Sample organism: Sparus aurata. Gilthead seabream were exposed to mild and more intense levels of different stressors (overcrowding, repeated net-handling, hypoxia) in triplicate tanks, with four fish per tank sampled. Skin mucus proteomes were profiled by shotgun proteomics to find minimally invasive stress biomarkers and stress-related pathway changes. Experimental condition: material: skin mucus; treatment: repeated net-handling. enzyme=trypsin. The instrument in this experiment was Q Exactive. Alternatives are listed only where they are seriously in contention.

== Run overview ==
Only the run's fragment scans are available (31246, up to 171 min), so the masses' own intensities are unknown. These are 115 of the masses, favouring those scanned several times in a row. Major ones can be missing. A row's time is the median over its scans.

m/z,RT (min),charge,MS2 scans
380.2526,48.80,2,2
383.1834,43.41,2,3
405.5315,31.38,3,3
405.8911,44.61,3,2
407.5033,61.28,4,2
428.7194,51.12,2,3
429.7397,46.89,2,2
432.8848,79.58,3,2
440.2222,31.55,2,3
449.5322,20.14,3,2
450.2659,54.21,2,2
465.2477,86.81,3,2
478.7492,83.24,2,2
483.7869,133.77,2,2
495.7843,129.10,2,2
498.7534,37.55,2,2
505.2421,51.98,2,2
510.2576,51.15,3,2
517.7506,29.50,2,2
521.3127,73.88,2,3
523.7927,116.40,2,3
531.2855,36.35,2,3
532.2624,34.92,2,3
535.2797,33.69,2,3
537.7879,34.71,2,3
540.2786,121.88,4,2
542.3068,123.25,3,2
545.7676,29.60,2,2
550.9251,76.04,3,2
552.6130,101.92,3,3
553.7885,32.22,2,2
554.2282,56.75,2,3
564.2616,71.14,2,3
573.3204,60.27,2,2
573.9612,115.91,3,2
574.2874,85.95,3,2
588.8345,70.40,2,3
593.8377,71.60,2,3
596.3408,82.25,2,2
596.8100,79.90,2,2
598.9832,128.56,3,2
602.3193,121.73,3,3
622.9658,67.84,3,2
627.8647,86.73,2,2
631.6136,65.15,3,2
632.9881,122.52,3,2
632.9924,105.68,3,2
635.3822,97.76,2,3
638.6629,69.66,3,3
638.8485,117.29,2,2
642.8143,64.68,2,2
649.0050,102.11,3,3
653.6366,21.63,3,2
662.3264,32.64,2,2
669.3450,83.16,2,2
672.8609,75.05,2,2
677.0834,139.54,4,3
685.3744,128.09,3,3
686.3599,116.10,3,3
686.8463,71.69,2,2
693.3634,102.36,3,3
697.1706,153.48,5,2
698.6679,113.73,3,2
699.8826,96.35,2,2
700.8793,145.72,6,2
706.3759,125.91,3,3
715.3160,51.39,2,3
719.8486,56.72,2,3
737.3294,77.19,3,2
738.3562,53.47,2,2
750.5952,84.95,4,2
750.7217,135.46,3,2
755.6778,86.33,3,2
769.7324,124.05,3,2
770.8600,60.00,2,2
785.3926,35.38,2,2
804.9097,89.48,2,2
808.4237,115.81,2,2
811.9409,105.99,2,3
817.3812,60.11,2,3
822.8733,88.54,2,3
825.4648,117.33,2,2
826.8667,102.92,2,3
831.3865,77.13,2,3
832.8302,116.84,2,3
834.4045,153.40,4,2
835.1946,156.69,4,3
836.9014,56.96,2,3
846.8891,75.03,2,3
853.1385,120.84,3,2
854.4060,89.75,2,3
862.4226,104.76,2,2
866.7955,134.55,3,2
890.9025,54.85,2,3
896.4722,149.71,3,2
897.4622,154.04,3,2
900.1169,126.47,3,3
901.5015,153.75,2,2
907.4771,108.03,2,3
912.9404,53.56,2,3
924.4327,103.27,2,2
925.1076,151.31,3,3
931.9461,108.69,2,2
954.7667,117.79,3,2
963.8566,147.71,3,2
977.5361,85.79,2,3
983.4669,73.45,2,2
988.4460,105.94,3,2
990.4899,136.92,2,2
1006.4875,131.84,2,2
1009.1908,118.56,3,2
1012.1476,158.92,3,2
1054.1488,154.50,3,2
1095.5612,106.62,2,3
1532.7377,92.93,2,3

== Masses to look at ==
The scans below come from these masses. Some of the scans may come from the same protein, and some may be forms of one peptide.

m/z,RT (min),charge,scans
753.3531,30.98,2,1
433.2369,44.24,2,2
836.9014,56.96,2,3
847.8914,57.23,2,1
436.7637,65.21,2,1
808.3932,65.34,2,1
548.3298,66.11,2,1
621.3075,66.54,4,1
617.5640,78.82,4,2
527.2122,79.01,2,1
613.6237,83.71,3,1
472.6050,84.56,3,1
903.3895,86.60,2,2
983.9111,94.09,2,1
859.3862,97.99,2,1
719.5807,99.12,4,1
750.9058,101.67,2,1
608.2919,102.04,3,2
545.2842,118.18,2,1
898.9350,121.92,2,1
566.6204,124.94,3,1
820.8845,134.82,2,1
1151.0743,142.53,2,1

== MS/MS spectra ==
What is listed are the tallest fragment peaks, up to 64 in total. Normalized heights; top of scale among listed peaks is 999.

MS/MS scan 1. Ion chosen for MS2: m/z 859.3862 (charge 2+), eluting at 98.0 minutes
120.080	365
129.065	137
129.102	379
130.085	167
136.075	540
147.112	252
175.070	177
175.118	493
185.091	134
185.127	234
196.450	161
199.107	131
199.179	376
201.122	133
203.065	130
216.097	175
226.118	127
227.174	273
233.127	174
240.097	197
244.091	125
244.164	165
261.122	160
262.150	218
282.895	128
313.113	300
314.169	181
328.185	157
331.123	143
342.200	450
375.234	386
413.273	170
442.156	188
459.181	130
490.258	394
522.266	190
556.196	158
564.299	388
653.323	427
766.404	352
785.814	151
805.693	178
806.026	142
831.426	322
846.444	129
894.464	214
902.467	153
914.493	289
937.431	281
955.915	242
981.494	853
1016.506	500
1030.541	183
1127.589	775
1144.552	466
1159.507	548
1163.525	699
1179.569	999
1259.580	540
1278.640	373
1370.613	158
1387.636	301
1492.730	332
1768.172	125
Call: DSQQDYSQLYDLSR
Certainty: secure, 99%
Next best: none close
Protein: NBAS subunit of NRZ tethering complex (NBAS, A0A671WDC9)
Ion assignments: 175.12: y_1 +R; 262.15: y_2 +S; 375.23: y_3 +L; 490.26: y_4 +D; 653.32: y_5 +Y; 766.40: y_6 +L; 894.46: y_7 +Q; 981.49: y_8 +S; 1144.55: y_9 +Y; 1259.58: y_10 +D; 1387.64: y_11 +Q; 203.07: b_2 +DS; 331.12: b_3 +Q; 459.18: b_4 +Q; 1370.61: y_11-NH3; 313.11: b_3-H2O; 442.16: b_4-NH3; 556.20: b_5-H2O; 175.07: a_2; 136.08: imm Y

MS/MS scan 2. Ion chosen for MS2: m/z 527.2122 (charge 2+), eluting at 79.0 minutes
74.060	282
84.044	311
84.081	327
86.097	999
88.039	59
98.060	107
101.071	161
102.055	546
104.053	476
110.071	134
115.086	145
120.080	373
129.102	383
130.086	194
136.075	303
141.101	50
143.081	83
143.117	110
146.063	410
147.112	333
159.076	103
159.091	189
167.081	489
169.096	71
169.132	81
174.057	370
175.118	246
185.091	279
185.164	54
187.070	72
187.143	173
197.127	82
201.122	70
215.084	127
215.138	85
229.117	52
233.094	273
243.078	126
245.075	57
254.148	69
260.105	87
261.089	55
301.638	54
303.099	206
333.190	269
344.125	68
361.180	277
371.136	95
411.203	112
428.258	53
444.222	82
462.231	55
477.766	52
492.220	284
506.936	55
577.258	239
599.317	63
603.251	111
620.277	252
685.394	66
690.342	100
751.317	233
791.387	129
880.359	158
Call: [Acetyl]-MEMQMGER
Certainty: secure, 99%
Next best: none close
Protein: Junction plakoglobin a (JUP, A0A671TTF4)
Ion assignments: 175.12: y_1 +R; 361.18: y_3 +GE; 492.22: y_4 +M; 620.28: y_5 +Q; 751.32: y_6 +M; 880.36: y_7 +E; 174.06: b_1 +[Acetyl]-M; 303.10: b_2 +E; 603.25: y_5-NH3; 301.64: y_5-H2O++; 146.06: a_1; 84.04: imm E-H2O; 101.07: imm Q; 102.06: imm E; 104.05: imm M

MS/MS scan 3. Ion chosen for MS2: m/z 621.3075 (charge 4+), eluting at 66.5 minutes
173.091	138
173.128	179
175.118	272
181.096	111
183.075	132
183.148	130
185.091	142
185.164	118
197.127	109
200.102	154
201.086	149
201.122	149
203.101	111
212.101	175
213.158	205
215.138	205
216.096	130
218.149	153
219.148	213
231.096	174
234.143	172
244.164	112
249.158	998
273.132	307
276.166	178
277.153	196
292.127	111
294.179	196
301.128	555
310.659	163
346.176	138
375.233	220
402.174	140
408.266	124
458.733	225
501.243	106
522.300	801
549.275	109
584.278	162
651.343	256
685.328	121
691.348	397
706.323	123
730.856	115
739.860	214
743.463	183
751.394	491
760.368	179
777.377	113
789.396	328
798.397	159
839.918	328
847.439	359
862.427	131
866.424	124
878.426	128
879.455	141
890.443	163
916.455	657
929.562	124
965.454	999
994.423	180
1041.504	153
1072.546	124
Call: HYTVTTTTVTREEPNTEFVTR
Certainty: probable, 90%
Next best: none close
Protein: Junction plakoglobin a (JUP, A0A671TTF4)
Ion assignments: 175.12: y_1 +R; 276.17: y_2 +T; 375.23: y_3 +V; 522.30: y_4 +F; 651.34: y_5 +E; 866.42: y_7 +NT; 739.86: y_12++; 789.40: y_13++ +V; 839.92: y_14++ +T; 890.44: y_15++ +T; 301.13: b_2 +HY; 402.17: b_3 +T; 501.24: b_4 +V; 760.37: b_13++; 730.86: y_12-H2O++; 584.28: b_5-H2O; 685.33: b_6-H2O; 273.13: a_2

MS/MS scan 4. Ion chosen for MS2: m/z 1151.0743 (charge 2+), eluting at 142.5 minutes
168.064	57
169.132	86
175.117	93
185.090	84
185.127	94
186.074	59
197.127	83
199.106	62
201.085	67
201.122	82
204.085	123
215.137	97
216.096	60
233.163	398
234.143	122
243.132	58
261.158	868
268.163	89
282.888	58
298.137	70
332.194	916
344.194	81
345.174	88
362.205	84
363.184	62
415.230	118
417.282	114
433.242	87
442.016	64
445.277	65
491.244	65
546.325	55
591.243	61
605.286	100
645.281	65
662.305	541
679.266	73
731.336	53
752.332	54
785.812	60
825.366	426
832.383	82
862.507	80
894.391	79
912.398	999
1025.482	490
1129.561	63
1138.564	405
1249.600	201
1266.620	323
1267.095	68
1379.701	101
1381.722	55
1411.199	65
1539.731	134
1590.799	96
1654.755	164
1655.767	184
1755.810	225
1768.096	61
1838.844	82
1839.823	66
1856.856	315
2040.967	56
Call: FLAITTDC[Carbamidomethyl]LQLLSYGNQESK
Certainty: secure, 99%
Next best: none close
Protein: Junction plakoglobin a (JUP, A0A671TTF4)
Ion assignments: 234.14: y_2 +SK; 363.18: y_3 +E; 491.24: y_4 +Q; 605.29: y_5 +N; 662.31: y_6 +G; 825.37: y_7 +Y; 912.40: y_8 +S; 1025.48: y_9 +L; 1138.56: y_10 +L; 1266.62: y_11 +Q; 1379.70: y_12 +L; 1539.73: y_13 +C[Carbamidomethyl]; 1654.76: y_14 +D; 1755.81: y_15 +T; 1856.86: y_16 +T; 2040.97: y_18 +AI; 261.16: b_2 +FL; 332.19: b_3 +A; 445.28: b_4 +I; 546.33: b_5 +T; 345.17: y_3-H2O; 645.28: y_6-NH3; 894.39: y_8-H2O; 1249.60: y_11-NH3; 1838.84: y_16-H2O; 1839.82: y_16-NH3; 233.16: a_2; 417.28: a_4; 185.13: internal LA; 197.13: internal IT-H2O; 201.12: internal LS; 215.14: internal IT; 1655.77: y_14 13C

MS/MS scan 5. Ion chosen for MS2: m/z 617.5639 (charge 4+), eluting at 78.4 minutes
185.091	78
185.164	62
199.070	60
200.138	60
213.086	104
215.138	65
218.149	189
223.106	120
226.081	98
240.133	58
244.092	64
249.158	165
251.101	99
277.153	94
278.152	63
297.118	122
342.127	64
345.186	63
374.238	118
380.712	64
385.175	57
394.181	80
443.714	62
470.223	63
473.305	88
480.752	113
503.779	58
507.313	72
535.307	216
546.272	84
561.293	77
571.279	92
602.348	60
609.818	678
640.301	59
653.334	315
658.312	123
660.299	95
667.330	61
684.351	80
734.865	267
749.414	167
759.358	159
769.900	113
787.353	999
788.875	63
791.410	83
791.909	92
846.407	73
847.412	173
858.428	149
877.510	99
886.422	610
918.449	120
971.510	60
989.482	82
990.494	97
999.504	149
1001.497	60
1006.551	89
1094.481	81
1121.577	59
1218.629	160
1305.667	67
Call: TSRPESEVIYSPDEKFEVGVAK
Certainty: secure, 99%
Next best: none close
Protein: Transketolase (TKTL2, A0A671USA3)
Ion assignments: 218.15: y_2 +AK; 374.24: y_4 +GV; 473.31: y_5 +V; 602.35: y_6 +E; 749.41: y_7 +F; 877.51: y_8 +K; 1006.55: y_9 +E; 503.78: y_9++; 1121.58: y_10 +D; 561.29: y_10++; 1218.63: y_11 +P; 609.82: y_11++; 1305.67: y_12 +S; 653.33: y_12++; 734.87: y_13++ +Y; 791.41: y_14++ +I; 345.19: b_3 +TSR; 571.28: b_5 +PE; 658.31: b_6 +S; 787.35: b_7 +E; 394.18: b_7++; 886.42: b_8 +V; 443.71: b_8++; 999.50: b_9 +I; 200.14: y_2-H2O; 640.30: b_6-H2O; 385.18: b_7-H2O++; 759.36: a_7; 858.43: a_8; 971.51: a_9; 185.09: internal SP; 213.09: internal PD; 223.11: internal YS-CO; 249.16: internal IY-CO; 251.10: internal YS; 277.15: internal IY; 342.13: internal PDE; 470.22: internal PDEK; 791.91: y_14++ 13C

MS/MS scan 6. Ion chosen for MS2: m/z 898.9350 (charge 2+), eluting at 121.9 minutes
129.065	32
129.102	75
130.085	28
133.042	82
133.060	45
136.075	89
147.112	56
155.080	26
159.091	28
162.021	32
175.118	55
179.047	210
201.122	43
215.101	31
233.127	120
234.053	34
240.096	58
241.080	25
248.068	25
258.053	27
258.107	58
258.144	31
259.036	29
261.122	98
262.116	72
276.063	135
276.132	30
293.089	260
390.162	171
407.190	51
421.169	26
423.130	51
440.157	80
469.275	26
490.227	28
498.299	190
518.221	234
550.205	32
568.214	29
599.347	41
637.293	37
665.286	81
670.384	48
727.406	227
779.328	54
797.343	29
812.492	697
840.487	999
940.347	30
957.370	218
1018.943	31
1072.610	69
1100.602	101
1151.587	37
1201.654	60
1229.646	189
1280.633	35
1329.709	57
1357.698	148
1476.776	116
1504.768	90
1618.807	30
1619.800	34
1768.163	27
Call: RLLDTAGIPYEQFNC[Carbamidomethyl]
Certainty: secure, 99%
Next best: none close
Protein: Deoxycytidylate deaminase (LOC115581070, A0A671W2G8)
Ion assignments: 179.05: y_1 +C[Carbamidomethyl]; 293.09: y_2 +N; 440.16: y_3 +F; 568.21: y_4 +Q; 957.37: y_7 +PYE; 498.30: b_4; 599.35: b_5 +T; 670.38: b_6 +A; 727.41: b_7 +G; 840.49: b_8 +I; 469.28: b_9++ +P; 1100.60: b_10 +Y; 1229.65: b_11 +E; 1357.70: b_12 +Q; 1504.77: b_13 +F; 1618.81: b_14 +N; 276.06: y_2-NH3; 423.13: y_3-NH3; 550.21: y_4-H2O; 940.35: y_7-NH3; 812.49: a_8; 1072.61: a_10; 1201.65: a_11; 1329.71: a_12; 1476.78: a_13; 129.07: internal AG; 233.13: internal PY-CO; 240.10: internal EQ-H2O; 258.11: internal EQ; 261.12: internal PY; 262.12: internal FN; 276.13: internal QF; 390.16: internal PYE; 421.17: internal YEQ; 518.22: internal PYEQ; 665.29: internal PYEQF; 779.33: internal PYEQFN; 133.04: imm C(cam); 136.08: imm Y; 1619.80: b_14 13C

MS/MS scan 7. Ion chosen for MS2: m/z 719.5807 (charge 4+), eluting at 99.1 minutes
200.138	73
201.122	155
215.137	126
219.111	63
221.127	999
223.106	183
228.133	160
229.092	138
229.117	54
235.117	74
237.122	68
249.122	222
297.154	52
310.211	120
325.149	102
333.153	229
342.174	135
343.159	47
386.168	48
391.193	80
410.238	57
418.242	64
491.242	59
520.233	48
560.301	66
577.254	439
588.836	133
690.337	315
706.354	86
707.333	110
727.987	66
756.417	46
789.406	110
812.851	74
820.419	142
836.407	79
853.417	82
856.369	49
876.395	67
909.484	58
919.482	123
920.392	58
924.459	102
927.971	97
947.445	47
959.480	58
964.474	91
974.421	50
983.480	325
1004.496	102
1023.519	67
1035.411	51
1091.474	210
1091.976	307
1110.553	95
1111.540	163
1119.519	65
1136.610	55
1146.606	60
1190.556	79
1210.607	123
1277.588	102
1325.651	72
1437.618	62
Call: TFFANLPHASGASHC[Carbamidomethyl]SADSQVIGESER
Certainty: secure, 99%
Next best: none close
Protein: Exocyst complex component Sec8 (EXOC4, A0A671Z1S1)
Ion assignments: 391.19: y_3 +SER; 520.23: y_4 +E; 577.25: y_5 +G; 690.34: y_6 +I; 789.41: y_7 +V; 1004.50: y_9 +SQ; 1119.52: y_10 +D; 1190.56: y_11 +A; 1277.59: y_12 +S; 1437.62: y_13 +C[Carbamidomethyl]; 974.42: y_19++; 1091.47: y_21++ +PH; 727.99: y_21+++; 876.40: y_25+++; 249.12: b_2 +TF; 491.24: b_9-H2O++; 221.13: a_2; 333.15: internal FAN; 1091.98: y_21++ 13C
Probably mixed in: INGGIYLM[Oxidation]IDNAK, charge 2, m/z 719.37; its peaks: 228.13: b_2; 342.17: b_4; 560.30: y_5; 707.33: y_6; 820.42: y_7; 983.48: y_8; 1210.61: y_11

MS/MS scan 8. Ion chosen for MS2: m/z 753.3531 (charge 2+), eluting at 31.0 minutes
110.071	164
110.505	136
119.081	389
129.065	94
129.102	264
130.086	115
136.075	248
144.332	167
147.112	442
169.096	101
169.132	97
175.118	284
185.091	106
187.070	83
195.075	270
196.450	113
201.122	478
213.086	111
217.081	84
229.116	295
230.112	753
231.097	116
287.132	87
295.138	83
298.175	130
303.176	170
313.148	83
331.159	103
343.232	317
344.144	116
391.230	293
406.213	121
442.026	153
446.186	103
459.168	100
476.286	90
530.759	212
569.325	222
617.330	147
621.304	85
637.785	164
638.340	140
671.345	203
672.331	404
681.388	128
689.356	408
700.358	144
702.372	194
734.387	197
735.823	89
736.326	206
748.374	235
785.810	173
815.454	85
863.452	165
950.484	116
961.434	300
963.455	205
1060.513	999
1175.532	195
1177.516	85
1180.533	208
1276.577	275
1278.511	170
Call: TQTDPSQMTNVQR
Certainty: secure, 99%
Next best: none close
Protein: Junction plakoglobin a (JUP, A0A671TTF4)
Ion assignments: 175.12: y_1 +R; 303.18: y_2 +Q; 617.33: y_5 +TNV; 748.37: y_6 +M; 963.46: y_8 +SQ; 1060.51: y_9 +P; 530.76: y_9++; 1175.53: y_10 +D; 1276.58: y_11 +T; 230.11: b_2 +TQ; 331.16: b_3 +T; 446.19: b_4 +D; 213.09: b_2-NH3; 313.15: b_3-H2O

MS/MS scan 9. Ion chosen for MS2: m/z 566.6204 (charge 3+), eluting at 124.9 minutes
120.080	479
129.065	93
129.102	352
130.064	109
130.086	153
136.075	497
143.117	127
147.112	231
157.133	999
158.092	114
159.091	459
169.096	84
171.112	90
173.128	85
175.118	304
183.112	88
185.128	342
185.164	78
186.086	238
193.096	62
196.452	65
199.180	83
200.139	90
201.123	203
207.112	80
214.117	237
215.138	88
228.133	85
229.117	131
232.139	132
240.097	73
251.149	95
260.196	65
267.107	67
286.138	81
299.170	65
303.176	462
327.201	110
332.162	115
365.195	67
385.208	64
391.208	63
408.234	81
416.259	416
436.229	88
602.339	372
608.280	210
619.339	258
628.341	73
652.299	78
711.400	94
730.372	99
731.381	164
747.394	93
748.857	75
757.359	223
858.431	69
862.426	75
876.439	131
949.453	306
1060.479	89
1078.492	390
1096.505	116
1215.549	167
Call: ALANLHESMEWLAGR
Certainty: secure, 99%
Next best: none close
Protein: Exocyst complex component Sec8 (EXOC4, A0A671Z1S1)
Ion assignments: 175.12: y_1 +R; 232.14: y_2 +G; 303.18: y_3 +A; 416.26: y_4 +L; 602.34: y_5 +W; 731.38: y_6 +E; 862.43: y_7 +M; 949.45: y_8 +S; 1078.49: y_9 +E; 1215.55: y_10 +H; 608.28: y_10++; 757.36: y_13++ +ANL; 185.13: b_2 +AL; 1096.51: b_10; 158.09: y_1-NH3; 1060.48: y_9-H2O; 157.13: a_2; 129.07: internal AG; 186.09: internal AN; 200.14: internal NL-CO; 228.13: internal NL; 251.15: internal LH; 267.11: internal HE; 299.17: internal LAN; 365.20: internal NLH; 436.23: internal ANLH; 159.09: imm W
Probably mixed in: VNIIGDVIEQGSTNLK, charge 3, m/z 567.31; its peaks: 147.11: y_1; 214.12: b_2; 260.20: y_2; 327.20: b_3; 619.34: y_6; 711.40: b_7; 747.39: y_7; 876.44: y_8

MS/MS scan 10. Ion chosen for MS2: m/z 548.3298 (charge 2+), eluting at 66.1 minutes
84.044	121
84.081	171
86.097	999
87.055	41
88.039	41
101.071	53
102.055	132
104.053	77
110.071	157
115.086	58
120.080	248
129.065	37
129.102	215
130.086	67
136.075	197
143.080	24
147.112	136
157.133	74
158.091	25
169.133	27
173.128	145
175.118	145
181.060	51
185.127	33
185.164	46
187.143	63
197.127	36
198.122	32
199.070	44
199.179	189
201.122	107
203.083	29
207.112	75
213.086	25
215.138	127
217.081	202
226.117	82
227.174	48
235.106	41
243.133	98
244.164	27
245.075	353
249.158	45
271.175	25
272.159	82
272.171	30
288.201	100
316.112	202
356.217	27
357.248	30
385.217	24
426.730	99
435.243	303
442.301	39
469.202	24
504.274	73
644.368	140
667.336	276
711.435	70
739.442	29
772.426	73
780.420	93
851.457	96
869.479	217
Call: LIPQNEILR
Certainty: secure, 99%
Next best: none close
Protein: Exocyst complex component Sec8 (EXOC4, A0A671Z1S1)
Ion assignments: 175.12: y_1 +R; 288.20: y_2 +L; 644.37: y_5 +NEI; 772.43: y_6 +Q; 869.48: y_7 +P; 435.24: y_7++; 227.17: b_2 +LI; 158.09: y_1-NH3; 271.18: y_2-NH3; 426.73: y_7-NH3++; 199.18: a_2; 356.22: internal EIL; 469.20: internal PQNE; 84.04: imm E-H2O; 86.10: imm L/I; 87.06: imm N; 101.07: imm Q; 102.06: imm E
Probably mixed in: DEAIYSEIR, charge 2, m/z 548.27; its peaks: 245.08: b_2; 316.11: b_3; 504.27: y_4; 667.34: y_5; 780.42: y_6; 851.46: y_7

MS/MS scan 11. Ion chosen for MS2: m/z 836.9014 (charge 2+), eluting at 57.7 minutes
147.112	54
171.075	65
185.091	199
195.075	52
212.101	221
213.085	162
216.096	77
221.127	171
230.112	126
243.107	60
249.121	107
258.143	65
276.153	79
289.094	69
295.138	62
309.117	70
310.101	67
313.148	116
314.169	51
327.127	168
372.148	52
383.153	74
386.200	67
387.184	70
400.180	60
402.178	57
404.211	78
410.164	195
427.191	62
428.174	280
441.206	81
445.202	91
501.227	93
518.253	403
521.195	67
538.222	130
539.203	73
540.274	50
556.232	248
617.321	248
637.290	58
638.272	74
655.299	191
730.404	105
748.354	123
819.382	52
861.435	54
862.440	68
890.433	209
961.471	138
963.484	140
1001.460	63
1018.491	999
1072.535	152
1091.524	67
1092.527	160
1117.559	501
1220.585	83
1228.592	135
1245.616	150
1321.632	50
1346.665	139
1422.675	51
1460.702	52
Call: DPNTQVGAC[Carbamidomethyl]IVNQEK
Certainty: secure, 99%
Next best: none close
Protein: Deoxycytidylate deaminase (LOC115581070, A0A671W2G8)
Ion assignments: 147.11: y_1 +K; 276.15: y_2 +E; 404.21: y_3 +Q; 518.25: y_4 +N; 617.32: y_5 +V; 730.40: y_6 +I; 890.43: y_7 +C[Carbamidomethyl]; 961.47: y_8 +A; 1018.49: y_9 +G; 1117.56: y_10 +V; 1245.62: y_11 +Q; 1346.67: y_12 +T; 1460.70: y_13 +N; 213.09: b_2 +DP; 327.13: b_3 +N; 428.17: b_4 +T; 556.23: b_5 +Q; 655.30: b_6 +V; 258.14: y_2-H2O; 386.20: y_3-H2O; 387.18: y_3-NH3; 501.23: y_4-NH3; 1001.46: y_9-NH3; 1228.59: y_11-NH3; 195.08: b_2-H2O; 309.12: b_3-H2O; 310.10: b_3-NH3; 410.16: b_4-H2O; 538.22: b_5-H2O; 539.20: b_5-NH3; 637.29: b_6-H2O; 638.27: b_6-NH3; 185.09: a_2; 400.18: a_4; 212.10: internal PN; 216.10: internal NT; 230.11: internal TQ; 243.11: internal NQ; 289.09: internal GAC[Carbamidomethyl]; 295.14: internal PNT-H2O; 313.15: internal PNT; 372.15: internal NQE; 402.18: internal GAC[Carbamidomethyl]I; 441.21: internal PNTQ; 540.27: internal PNTQV

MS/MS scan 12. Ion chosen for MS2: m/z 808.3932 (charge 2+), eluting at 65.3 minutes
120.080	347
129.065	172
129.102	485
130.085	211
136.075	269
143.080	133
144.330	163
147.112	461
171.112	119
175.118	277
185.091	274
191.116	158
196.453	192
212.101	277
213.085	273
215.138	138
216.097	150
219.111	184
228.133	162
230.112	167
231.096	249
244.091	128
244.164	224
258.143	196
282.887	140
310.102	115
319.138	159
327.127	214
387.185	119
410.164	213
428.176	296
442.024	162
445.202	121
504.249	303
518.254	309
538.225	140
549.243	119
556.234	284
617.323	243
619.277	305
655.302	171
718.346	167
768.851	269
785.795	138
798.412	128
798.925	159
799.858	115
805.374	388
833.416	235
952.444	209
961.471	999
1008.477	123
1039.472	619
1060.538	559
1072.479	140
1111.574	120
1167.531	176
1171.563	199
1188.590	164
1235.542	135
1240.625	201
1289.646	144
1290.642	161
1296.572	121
Compared with scan 11, this peptide measures about 57.02 Da lighter. Recurring here: that scan's b_2, b_3, b_4, b_5, b_6, y_1, y_4 and y_5. Shifted by that mass: that scan's y_7 to 833.42, y_9 to 961.47, y_10 to 1060.54, y_11 to 1188.59, y_12 to 1289.65.
Call: DPNTQVGACIVNQEK
Certainty: secure, 99%
Next best: none close
Protein: Deoxycytidylate deaminase (LOC115581070, A0A671W2G8)
Ion assignments: 147.11: y_1 +K; 518.25: y_4 +NQE; 617.32: y_5 +V; 833.42: y_7 +CI; 961.47: y_9 +GA; 1060.54: y_10 +V; 1188.59: y_11 +Q; 1289.65: y_12 +T; 213.09: b_2 +DP; 327.13: b_3 +N; 428.18: b_4 +T; 556.23: b_5 +Q; 655.30: b_6 +V; 129.10: y_1-H2O; 130.09: y_1-NH3; 258.14: y_2-H2O; 387.19: y_3-NH3; 1171.56: y_11-NH3; 310.10: b_3-NH3; 410.16: b_4-H2O; 538.23: b_5-H2O; 185.09: a_2; 129.07: internal GA; 212.10: internal PN; 216.10: internal NT; 228.13: internal QV; 230.11: internal TQ; 1290.64: y_12 13C

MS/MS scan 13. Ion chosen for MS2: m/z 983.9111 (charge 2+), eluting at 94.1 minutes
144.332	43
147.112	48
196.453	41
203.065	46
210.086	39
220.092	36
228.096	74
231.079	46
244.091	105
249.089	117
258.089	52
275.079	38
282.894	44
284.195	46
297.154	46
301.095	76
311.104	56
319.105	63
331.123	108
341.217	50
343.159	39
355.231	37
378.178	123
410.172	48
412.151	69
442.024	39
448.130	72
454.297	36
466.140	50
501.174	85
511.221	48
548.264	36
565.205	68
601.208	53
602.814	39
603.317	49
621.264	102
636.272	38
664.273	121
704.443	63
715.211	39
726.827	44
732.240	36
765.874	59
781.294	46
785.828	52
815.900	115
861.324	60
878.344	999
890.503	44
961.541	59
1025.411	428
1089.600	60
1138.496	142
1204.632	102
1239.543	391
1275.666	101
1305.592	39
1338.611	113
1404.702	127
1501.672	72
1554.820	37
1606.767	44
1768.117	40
Call: GC[Carbamidomethyl]TM[Oxidation]YVTLFPC[Carbamidomethyl]NEC[Carbamidomethyl]AK
Certainty: secure, 99%
Next best: none close
Protein: Deoxycytidylate deaminase (LOC115581070, A0A671W2G8)
Ion assignments: 147.11: y_1 +K; 378.18: y_3 +C[Carbamidomethyl]A; 621.26: y_5 +NE; 781.29: y_6 +C[Carbamidomethyl]; 878.34: y_7 +P; 1025.41: y_8 +F; 1138.50: y_9 +L; 1239.54: y_10 +T; 1338.61: y_11 +V; 1501.67: y_12 +Y; 319.11: b_3 +GC[Carbamidomethyl]T; 466.14: b_4 +M[Oxidation]; 861.32: y_7-NH3; 301.10: b_3-H2O; 448.13: b_4-H2O; 565.21: b_5-CH4SO; 664.27: b_6-CH4SO; 231.08: internal TM[Oxidation]-H2O; 244.09: internal NE; 249.09: internal TM[Oxidation]; 258.09: internal PC[Carbamidomethyl]; 275.08: internal C[Carbamidomethyl]N; 311.10: internal M[Oxidation]Y; 410.17: internal M[Oxidation]YV; 412.15: internal TM[Oxidation]Y; 501.17: internal PC[Carbamidomethyl]NE; 511.22: internal TM[Oxidation]YV; 732.24: internal PC[Carbamidomethyl]NEC[Carbamidomethyl]A

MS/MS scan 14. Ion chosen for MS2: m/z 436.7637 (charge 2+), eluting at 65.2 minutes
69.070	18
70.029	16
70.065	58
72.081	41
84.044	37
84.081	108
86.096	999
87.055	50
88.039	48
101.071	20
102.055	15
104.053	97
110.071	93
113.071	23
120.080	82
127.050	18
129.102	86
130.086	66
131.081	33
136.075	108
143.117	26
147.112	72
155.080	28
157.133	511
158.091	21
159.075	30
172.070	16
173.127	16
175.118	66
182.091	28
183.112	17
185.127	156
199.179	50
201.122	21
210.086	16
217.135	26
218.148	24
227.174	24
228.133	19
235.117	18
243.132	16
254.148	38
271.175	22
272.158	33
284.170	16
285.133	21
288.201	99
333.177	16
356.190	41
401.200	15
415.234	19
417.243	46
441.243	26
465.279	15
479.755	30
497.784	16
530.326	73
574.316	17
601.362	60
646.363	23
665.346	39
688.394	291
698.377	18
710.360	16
Call: TGIALEIR
Certainty: secure, 99%
Next best: none close
Protein: Autophagy related 2B (ATG2B, A0A671U812)
Ion assignments: 175.12: y_1 +R; 288.20: y_2 +I; 417.24: y_3 +E; 530.33: y_4 +L; 601.36: y_5 +A; 159.08: b_2 +TG; 272.16: b_3 +I; 158.09: y_1-NH3; 271.18: y_2-NH3; 254.15: b_3-H2O; 131.08: a_2; 84.04: imm E-H2O; 86.10: imm L/I; 102.06: imm E

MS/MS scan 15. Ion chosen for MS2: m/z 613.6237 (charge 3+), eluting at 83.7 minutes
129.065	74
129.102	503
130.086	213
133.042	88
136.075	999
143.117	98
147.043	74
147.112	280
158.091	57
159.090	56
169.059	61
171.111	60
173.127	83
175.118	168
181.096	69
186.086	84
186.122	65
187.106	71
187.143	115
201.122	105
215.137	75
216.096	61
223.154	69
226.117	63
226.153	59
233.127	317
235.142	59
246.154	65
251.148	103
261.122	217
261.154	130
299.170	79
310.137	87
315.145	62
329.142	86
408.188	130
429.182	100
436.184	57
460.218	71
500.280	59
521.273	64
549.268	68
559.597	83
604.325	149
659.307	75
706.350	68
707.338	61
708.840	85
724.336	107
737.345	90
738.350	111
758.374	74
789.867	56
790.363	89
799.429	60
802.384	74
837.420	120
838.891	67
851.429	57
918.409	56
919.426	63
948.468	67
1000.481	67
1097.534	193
Call: YPYVC[Carbamidomethyl]HAELNAIM[Oxidation]NK
Certainty: secure, 99%
Next best: none close
Protein: Deoxycytidylate deaminase (LOC115581070, A0A671W2G8)
Ion assignments: 147.11: y_1 +K; 261.15: y_2 +N; 408.19: y_3 +M[Oxidation]; 521.27: y_4 +I; 706.35: y_6 +NA; 948.47: y_8 +EL; 261.12: b_2 +YP; 129.10: y_1-H2O; 130.09: y_1-NH3; 233.13: a_2; 299.17: internal LNA; 133.04: imm C(cam); 136.08: imm Y

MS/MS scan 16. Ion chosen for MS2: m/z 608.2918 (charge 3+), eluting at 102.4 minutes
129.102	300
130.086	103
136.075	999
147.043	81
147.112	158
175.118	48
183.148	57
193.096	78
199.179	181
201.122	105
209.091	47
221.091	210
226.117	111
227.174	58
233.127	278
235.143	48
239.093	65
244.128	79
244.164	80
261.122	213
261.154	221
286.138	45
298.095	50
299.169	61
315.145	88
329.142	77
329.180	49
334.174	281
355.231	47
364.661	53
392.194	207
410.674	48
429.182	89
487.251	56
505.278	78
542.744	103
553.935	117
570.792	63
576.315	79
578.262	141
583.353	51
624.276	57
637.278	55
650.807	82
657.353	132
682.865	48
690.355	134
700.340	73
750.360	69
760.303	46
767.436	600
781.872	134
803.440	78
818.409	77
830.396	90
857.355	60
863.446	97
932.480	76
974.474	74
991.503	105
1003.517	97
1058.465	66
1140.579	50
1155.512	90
Relative to scan 15, this peptide measures about 16.00 Da lighter. Shared peaks include scan 15's b_2, y_1 and y_2. Moved by the same mass: that scan's y_3 to 392.19, y_4 to 505.28, y_6 to 690.36, y_8 to 932.48.
Call: YPYVC[Carbamidomethyl]HAELNAIMNK
Certainty: secure, 99%
Next best: none close
Protein: Deoxycytidylate deaminase (LOC115581070, A0A671W2G8)
Ion assignments: 147.11: y_1 +K; 261.15: y_2 +N; 392.19: y_3 +M; 505.28: y_4 +I; 576.32: y_5 +A; 690.36: y_6 +N; 803.44: y_7 +L; 932.48: y_8 +E; 1003.52: y_9 +A; 1140.58: y_10 +H; 570.79: y_10++; 650.81: y_11++ +C[Carbamidomethyl]; 700.34: y_12++ +V; 781.87: y_13++ +Y; 830.40: y_14++ +P; 553.94: y_14+++; 261.12: b_2 +YP; 410.67: b_6++; 624.28: b_10++; 129.10: y_1-H2O; 130.09: y_1-NH3; 244.13: y_2-NH3; 233.13: a_2; 298.10: internal C[Carbamidomethyl]H; 299.17: internal LNA; 136.08: imm Y

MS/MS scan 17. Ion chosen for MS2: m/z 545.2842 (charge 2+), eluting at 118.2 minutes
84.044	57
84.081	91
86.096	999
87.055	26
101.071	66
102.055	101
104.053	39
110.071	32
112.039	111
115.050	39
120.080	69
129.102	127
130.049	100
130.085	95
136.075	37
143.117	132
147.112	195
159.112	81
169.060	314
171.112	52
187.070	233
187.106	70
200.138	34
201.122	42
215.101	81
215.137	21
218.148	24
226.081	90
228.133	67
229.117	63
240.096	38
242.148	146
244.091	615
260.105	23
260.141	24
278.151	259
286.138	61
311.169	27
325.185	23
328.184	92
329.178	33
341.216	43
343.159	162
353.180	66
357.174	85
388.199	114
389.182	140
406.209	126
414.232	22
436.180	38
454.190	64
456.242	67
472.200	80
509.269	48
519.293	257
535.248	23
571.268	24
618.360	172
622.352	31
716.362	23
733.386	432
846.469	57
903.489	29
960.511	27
Call: [Acetyl]-SGGLDVLQMK
Certainty: secure, 99%
Next best: none close
Protein: Small ribosomal subunit protein uS2 (rpsa, Q4QY71)
Ion assignments: 147.11: y_1 +K; 278.15: y_2 +M; 406.21: y_3 +Q; 519.29: y_4 +L; 618.36: y_5 +V; 733.39: y_6 +D; 846.47: y_7 +L; 903.49: y_8 +G; 960.51: y_9 +G; 130.05: b_1 +[Acetyl]-S; 187.07: b_2 +G; 244.09: b_3 +G; 357.17: b_4 +L; 472.20: b_5 +D; 571.27: b_6 +V; 129.10: y_1-H2O; 130.09: y_1-NH3; 260.14: y_2-H2O; 388.20: y_3-H2O; 389.18: y_3-NH3; 716.36: y_6-NH3; 169.06: b_2-H2O; 226.08: b_3-H2O; 454.19: b_5-H2O; 102.06: a_1; 329.18: a_4; 87.06: internal GG-CO; 115.05: internal GG; 143.12: internal GL-CO; 171.11: internal GL; 187.11: internal DV-CO; 201.12: internal LD-CO; 215.10: internal DV; 228.13: internal GGL; 229.12: internal LD; 242.15: internal LQ; 260.11: internal QM; 286.14: internal GLD; 328.18: internal LDV; 341.22: internal VLQ; 343.16: internal GGLD; 456.24: internal DVLQ; 84.04: imm Q-NH3; 84.08: imm K-NH3; 86.10: imm L/I; 101.07: imm Q; 104.05: imm M

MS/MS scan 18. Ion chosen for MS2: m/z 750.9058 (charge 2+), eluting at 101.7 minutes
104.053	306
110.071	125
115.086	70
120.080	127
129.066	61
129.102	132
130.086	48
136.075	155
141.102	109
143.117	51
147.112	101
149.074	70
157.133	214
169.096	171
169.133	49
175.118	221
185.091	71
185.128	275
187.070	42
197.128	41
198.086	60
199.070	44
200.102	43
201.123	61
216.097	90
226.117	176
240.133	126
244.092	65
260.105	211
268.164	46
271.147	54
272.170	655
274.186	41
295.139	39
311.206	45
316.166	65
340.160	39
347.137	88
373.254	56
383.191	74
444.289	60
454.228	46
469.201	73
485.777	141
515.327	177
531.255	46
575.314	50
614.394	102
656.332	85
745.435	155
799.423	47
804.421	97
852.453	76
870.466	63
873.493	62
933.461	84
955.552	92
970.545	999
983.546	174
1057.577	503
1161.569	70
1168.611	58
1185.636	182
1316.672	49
Call: ALMQSPQMVAAVVR
Certainty: secure, 99%
Next best: none close
Protein: Junction plakoglobin a (JUP, A0A671TTF4)
Ion assignments: 175.12: y_1 +R; 274.19: y_2 +V; 373.25: y_3 +V; 444.29: y_4 +A; 515.33: y_5 +A; 614.39: y_6 +V; 745.44: y_7 +M; 873.49: y_8 +Q; 970.55: y_9 +P; 485.78: y_9++; 1057.58: y_10 +S; 1185.64: y_11 +Q; 1316.67: y_12 +M; 185.13: b_2 +AL; 316.17: b_3 +M; 531.26: b_5 +QS; 1168.61: y_11-NH3; 157.13: a_2; 185.09: internal SP; 198.09: internal QS-H2O; 216.10: internal QS; 226.12: internal PQ; 260.11: internal MQ; 347.14: internal MQS; 104.05: imm M

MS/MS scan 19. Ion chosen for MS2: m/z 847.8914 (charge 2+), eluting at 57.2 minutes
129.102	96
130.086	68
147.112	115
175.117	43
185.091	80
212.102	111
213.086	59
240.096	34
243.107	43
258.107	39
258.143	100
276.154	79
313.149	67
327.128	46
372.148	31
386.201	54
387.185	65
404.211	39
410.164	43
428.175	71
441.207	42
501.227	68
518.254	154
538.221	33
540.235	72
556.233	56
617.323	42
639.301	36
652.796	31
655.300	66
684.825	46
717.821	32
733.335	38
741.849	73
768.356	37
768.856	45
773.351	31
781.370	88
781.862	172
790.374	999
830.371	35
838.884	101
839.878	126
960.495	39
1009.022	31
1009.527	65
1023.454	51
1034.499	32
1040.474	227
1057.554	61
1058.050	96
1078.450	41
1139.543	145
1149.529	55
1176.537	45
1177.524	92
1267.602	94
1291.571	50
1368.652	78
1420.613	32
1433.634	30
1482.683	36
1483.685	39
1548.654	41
Call: not identified

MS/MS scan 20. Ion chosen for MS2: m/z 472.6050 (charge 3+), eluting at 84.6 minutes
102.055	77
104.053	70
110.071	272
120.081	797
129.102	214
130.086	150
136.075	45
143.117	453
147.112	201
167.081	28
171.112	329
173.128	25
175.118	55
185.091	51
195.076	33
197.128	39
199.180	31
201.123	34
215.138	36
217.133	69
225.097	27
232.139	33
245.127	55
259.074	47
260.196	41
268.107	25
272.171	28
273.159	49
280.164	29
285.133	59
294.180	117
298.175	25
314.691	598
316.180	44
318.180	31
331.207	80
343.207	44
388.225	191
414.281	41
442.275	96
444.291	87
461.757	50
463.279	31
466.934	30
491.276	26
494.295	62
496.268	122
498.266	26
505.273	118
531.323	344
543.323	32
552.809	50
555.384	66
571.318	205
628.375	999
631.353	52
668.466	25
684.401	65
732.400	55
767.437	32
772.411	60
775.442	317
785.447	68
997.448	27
Call: RVSVELTHSLFK
Certainty: secure, 99%
Next best: none close
Protein: Junction plakoglobin a (JUP, A0A671TTF4)
Ion assignments: 147.11: y_1 +K; 294.18: y_2 +F; 494.30: y_4 +SL; 631.35: y_5 +H; 316.18: y_5++; 732.40: y_6 +T; 343.21: b_3 +RVS; 442.28: b_4 +V; 571.32: b_5 +E; 684.40: b_6 +L; 785.45: b_7 +T; 461.76: b_8++ +H; 505.27: b_9++ +S; 129.10: y_1-H2O; 130.09: y_1-NH3; 120.08: b_2-NH3++; 767.44: b_7-H2O; 496.27: b_9-H2O++; 552.81: b_10-H2O++; 414.28: a_4; 543.32: a_5; 102.06: imm E; 110.07: imm H

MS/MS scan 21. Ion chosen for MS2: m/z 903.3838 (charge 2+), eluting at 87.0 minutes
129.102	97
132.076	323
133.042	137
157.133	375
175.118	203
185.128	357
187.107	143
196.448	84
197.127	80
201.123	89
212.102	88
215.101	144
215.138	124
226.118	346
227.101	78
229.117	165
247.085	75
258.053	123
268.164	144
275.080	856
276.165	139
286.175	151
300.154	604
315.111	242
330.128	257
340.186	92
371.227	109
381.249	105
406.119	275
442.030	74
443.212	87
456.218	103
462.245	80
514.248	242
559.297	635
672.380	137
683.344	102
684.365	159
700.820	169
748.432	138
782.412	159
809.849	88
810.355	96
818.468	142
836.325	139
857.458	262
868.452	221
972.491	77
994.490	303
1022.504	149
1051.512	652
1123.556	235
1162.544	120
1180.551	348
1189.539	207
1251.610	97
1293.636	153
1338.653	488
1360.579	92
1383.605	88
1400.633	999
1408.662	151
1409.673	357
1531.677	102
Call: NC[Carbamidomethyl]MPNGC[Carbamidomethyl]DGQLPWTR
Certainty: secure, 99%
Next best: none close
Protein: Deoxycytidylate deaminase (LOC115581070, A0A671W2G8)
Ion assignments: 175.12: y_1 +R; 276.17: y_2 +T; 462.25: y_3 +W; 559.30: y_4 +P; 672.38: y_5 +L; 857.46: y_7 +GQ; 972.49: y_8 +D; 1189.54: y_10 +GC[Carbamidomethyl]; 1400.63: y_12 +PN; 700.82: y_12++; 1531.68: y_13 +M; 275.08: b_2 +NC[Carbamidomethyl]; 406.12: b_3 +M; 1383.61: y_12-NH3; 258.05: b_2-NH3; 247.09: a_2; 133.04: imm C(cam)

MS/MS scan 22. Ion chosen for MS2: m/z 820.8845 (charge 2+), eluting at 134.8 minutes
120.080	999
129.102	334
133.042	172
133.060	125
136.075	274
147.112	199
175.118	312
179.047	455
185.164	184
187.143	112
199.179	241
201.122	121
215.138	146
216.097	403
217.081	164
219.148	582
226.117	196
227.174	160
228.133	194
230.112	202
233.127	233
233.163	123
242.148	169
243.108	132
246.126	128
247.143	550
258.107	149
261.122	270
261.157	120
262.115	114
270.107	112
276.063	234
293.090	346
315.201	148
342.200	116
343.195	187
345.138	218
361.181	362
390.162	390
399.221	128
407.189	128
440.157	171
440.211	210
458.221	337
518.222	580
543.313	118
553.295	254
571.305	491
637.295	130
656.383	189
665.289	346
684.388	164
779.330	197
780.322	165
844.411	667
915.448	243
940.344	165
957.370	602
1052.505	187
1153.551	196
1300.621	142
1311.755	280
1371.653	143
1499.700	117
Relative to scan 6, this peptide measures about 156.10 Da lighter. The peaks in common include scan 6's y_1, y_2, y_3 and y_7. Moved by the same mass: that scan's b_4 to 342.20 (b_3 here), b_7 to 571.31 (b_6 here), b_8 to 684.39 (b_7 here).
Call: LLDTAGIPYEQFNC[Carbamidomethyl]
Certainty: secure, 99%
Next best: none close
Protein: Deoxycytidylate deaminase (LOC115581070, A0A671W2G8)
Ion assignments: 179.05: y_1 +C[Carbamidomethyl]; 293.09: y_2 +N; 440.16: y_3 +F; 957.37: y_7; 227.17: b_2 +LL; 342.20: b_3 +D; 571.31: b_6 +TAG; 684.39: b_7 +I; 276.06: y_2-NH3; 940.34: y_7-NH3; 553.30: b_6-H2O; 199.18: a_2; 543.31: a_6; 230.11: internal TAG; 242.15: internal AGI; 343.20: internal TAGI; 345.14: internal DTAG; 390.16: internal PYE; 518.22: internal PYEQ; 665.29: internal PYEQF; 779.33: internal PYEQFN; 120.08: imm F; 133.04: imm C(cam); 136.08: imm Y

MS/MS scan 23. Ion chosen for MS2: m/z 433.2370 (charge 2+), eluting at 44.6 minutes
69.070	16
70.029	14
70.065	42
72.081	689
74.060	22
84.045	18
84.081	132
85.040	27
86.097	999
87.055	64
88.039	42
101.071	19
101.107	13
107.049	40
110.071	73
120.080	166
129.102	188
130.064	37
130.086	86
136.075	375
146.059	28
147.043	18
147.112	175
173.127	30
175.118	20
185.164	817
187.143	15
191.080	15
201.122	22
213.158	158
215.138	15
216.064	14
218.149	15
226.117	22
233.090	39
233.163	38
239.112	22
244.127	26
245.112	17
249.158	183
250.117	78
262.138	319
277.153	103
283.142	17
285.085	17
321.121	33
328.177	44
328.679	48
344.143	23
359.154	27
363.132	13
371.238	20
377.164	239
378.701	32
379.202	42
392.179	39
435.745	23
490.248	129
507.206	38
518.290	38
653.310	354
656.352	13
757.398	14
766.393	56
Call: VIYLDDK
Certainty: secure, 99%
Next best: none close
Protein: Deoxycytidylate deaminase (LOC115581070, A0A671W2G8)
Ion assignments: 147.11: y_1 +K; 262.14: y_2 +D; 377.16: y_3 +D; 490.25: y_4 +L; 653.31: y_5 +Y; 766.39: y_6 +I; 213.16: b_2 +VI; 129.10: y_1-H2O; 130.09: y_1-NH3; 244.13: y_2-H2O; 245.11: y_2-NH3; 359.15: y_3-H2O; 185.16: a_2; 249.16: internal IY-CO; 277.15: internal IY; 344.14: internal LDD; 392.18: internal YLD; 507.21: internal YLDD; 72.08: imm V; 84.08: imm K-NH3; 86.10: imm L/I; 88.04: imm D; 101.11: imm K; 136.08: imm Y

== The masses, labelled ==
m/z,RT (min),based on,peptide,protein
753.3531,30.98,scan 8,TQTDPSQMTNVQR,JUP
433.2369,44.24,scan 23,VIYLDDK,Deoxycytidylate deaminase (A0A671W2G8)
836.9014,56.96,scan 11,DPNTQVGAC[Carbamidomethyl]IVNQEK,Deoxycytidylate deaminase (A0A671W2G8)
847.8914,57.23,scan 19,unassigned,-
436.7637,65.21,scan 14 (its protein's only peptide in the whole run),TGIALEIR,ATG2B (rests on one peptide)
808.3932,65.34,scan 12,DPNTQVGACIVNQEK,Deoxycytidylate deaminase (A0A671W2G8)
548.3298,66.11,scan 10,LIPQNEILR,EXOC4
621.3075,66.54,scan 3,HYTVTTTTVTREEPNTEFVTR,JUP
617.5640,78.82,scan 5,TSRPESEVIYSPDEKFEVGVAK,TKTL2
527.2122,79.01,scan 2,[Acetyl]-MEMQMGER,JUP
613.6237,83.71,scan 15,YPYVC[Carbamidomethyl]HAELNAIM[Oxidation]NK,Deoxycytidylate deaminase (A0A671W2G8)
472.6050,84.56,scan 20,RVSVELTHSLFK,JUP
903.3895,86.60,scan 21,NC[Carbamidomethyl]MPNGC[Carbamidomethyl]DGQLPWTR,Deoxycytidylate deaminase (A0A671W2G8)
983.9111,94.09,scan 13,GC[Carbamidomethyl]TM[Oxidation]YVTLFPC[Carbamidomethyl]NEC[Carbamidomethyl]AK,Deoxycytidylate deaminase (A0A671W2G8)
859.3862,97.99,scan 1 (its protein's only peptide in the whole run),DSQQDYSQLYDLSR,NBAS (rests on one peptide)
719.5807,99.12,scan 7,TFFANLPHASGASHC[Carbamidomethyl]SADSQVIGESER,EXOC4
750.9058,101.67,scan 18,ALMQSPQMVAAVVR,JUP
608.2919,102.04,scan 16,YPYVC[Carbamidomethyl]HAELNAIMNK,Deoxycytidylate deaminase (A0A671W2G8)
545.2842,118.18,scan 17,[Acetyl]-SGGLDVLQMK,rpsa
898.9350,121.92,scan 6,RLLDTAGIPYEQFNC[Carbamidomethyl],Deoxycytidylate deaminase (A0A671W2G8)
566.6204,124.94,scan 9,ALANLHESMEWLAGR,EXOC4
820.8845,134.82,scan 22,LLDTAGIPYEQFNC[Carbamidomethyl],Deoxycytidylate deaminase (A0A671W2G8)
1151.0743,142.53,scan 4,FLAITTDC[Carbamidomethyl]LQLLSYGNQESK,JUP

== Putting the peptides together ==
- Scans 2, 3, 4, 8, 18 and 20: 6 peptides of Junction plakoglobin a (JUP, A0A671TTF4). These scans cover residues 1-8, 48-68, 90-102, 165-178, 271-290 and 649-660 of its 724 residues.
- Scans 6, 11, 12, 13, 15, 16, 21, 22 and 23: 7 peptides of Deoxycytidylate deaminase (LOC115581070, A0A671W2G8). These scans cover residues 17-31, 39-53, 63-77, 84-99, 109-115 and 127-141 of its 141 residues.
- Scans 7, 9 and 10: 3 peptides of Exocyst complex component Sec8 (EXOC4, A0A671Z1S1). These scans cover residues 700-708, 715-729 and 732-758 of its 981 residues.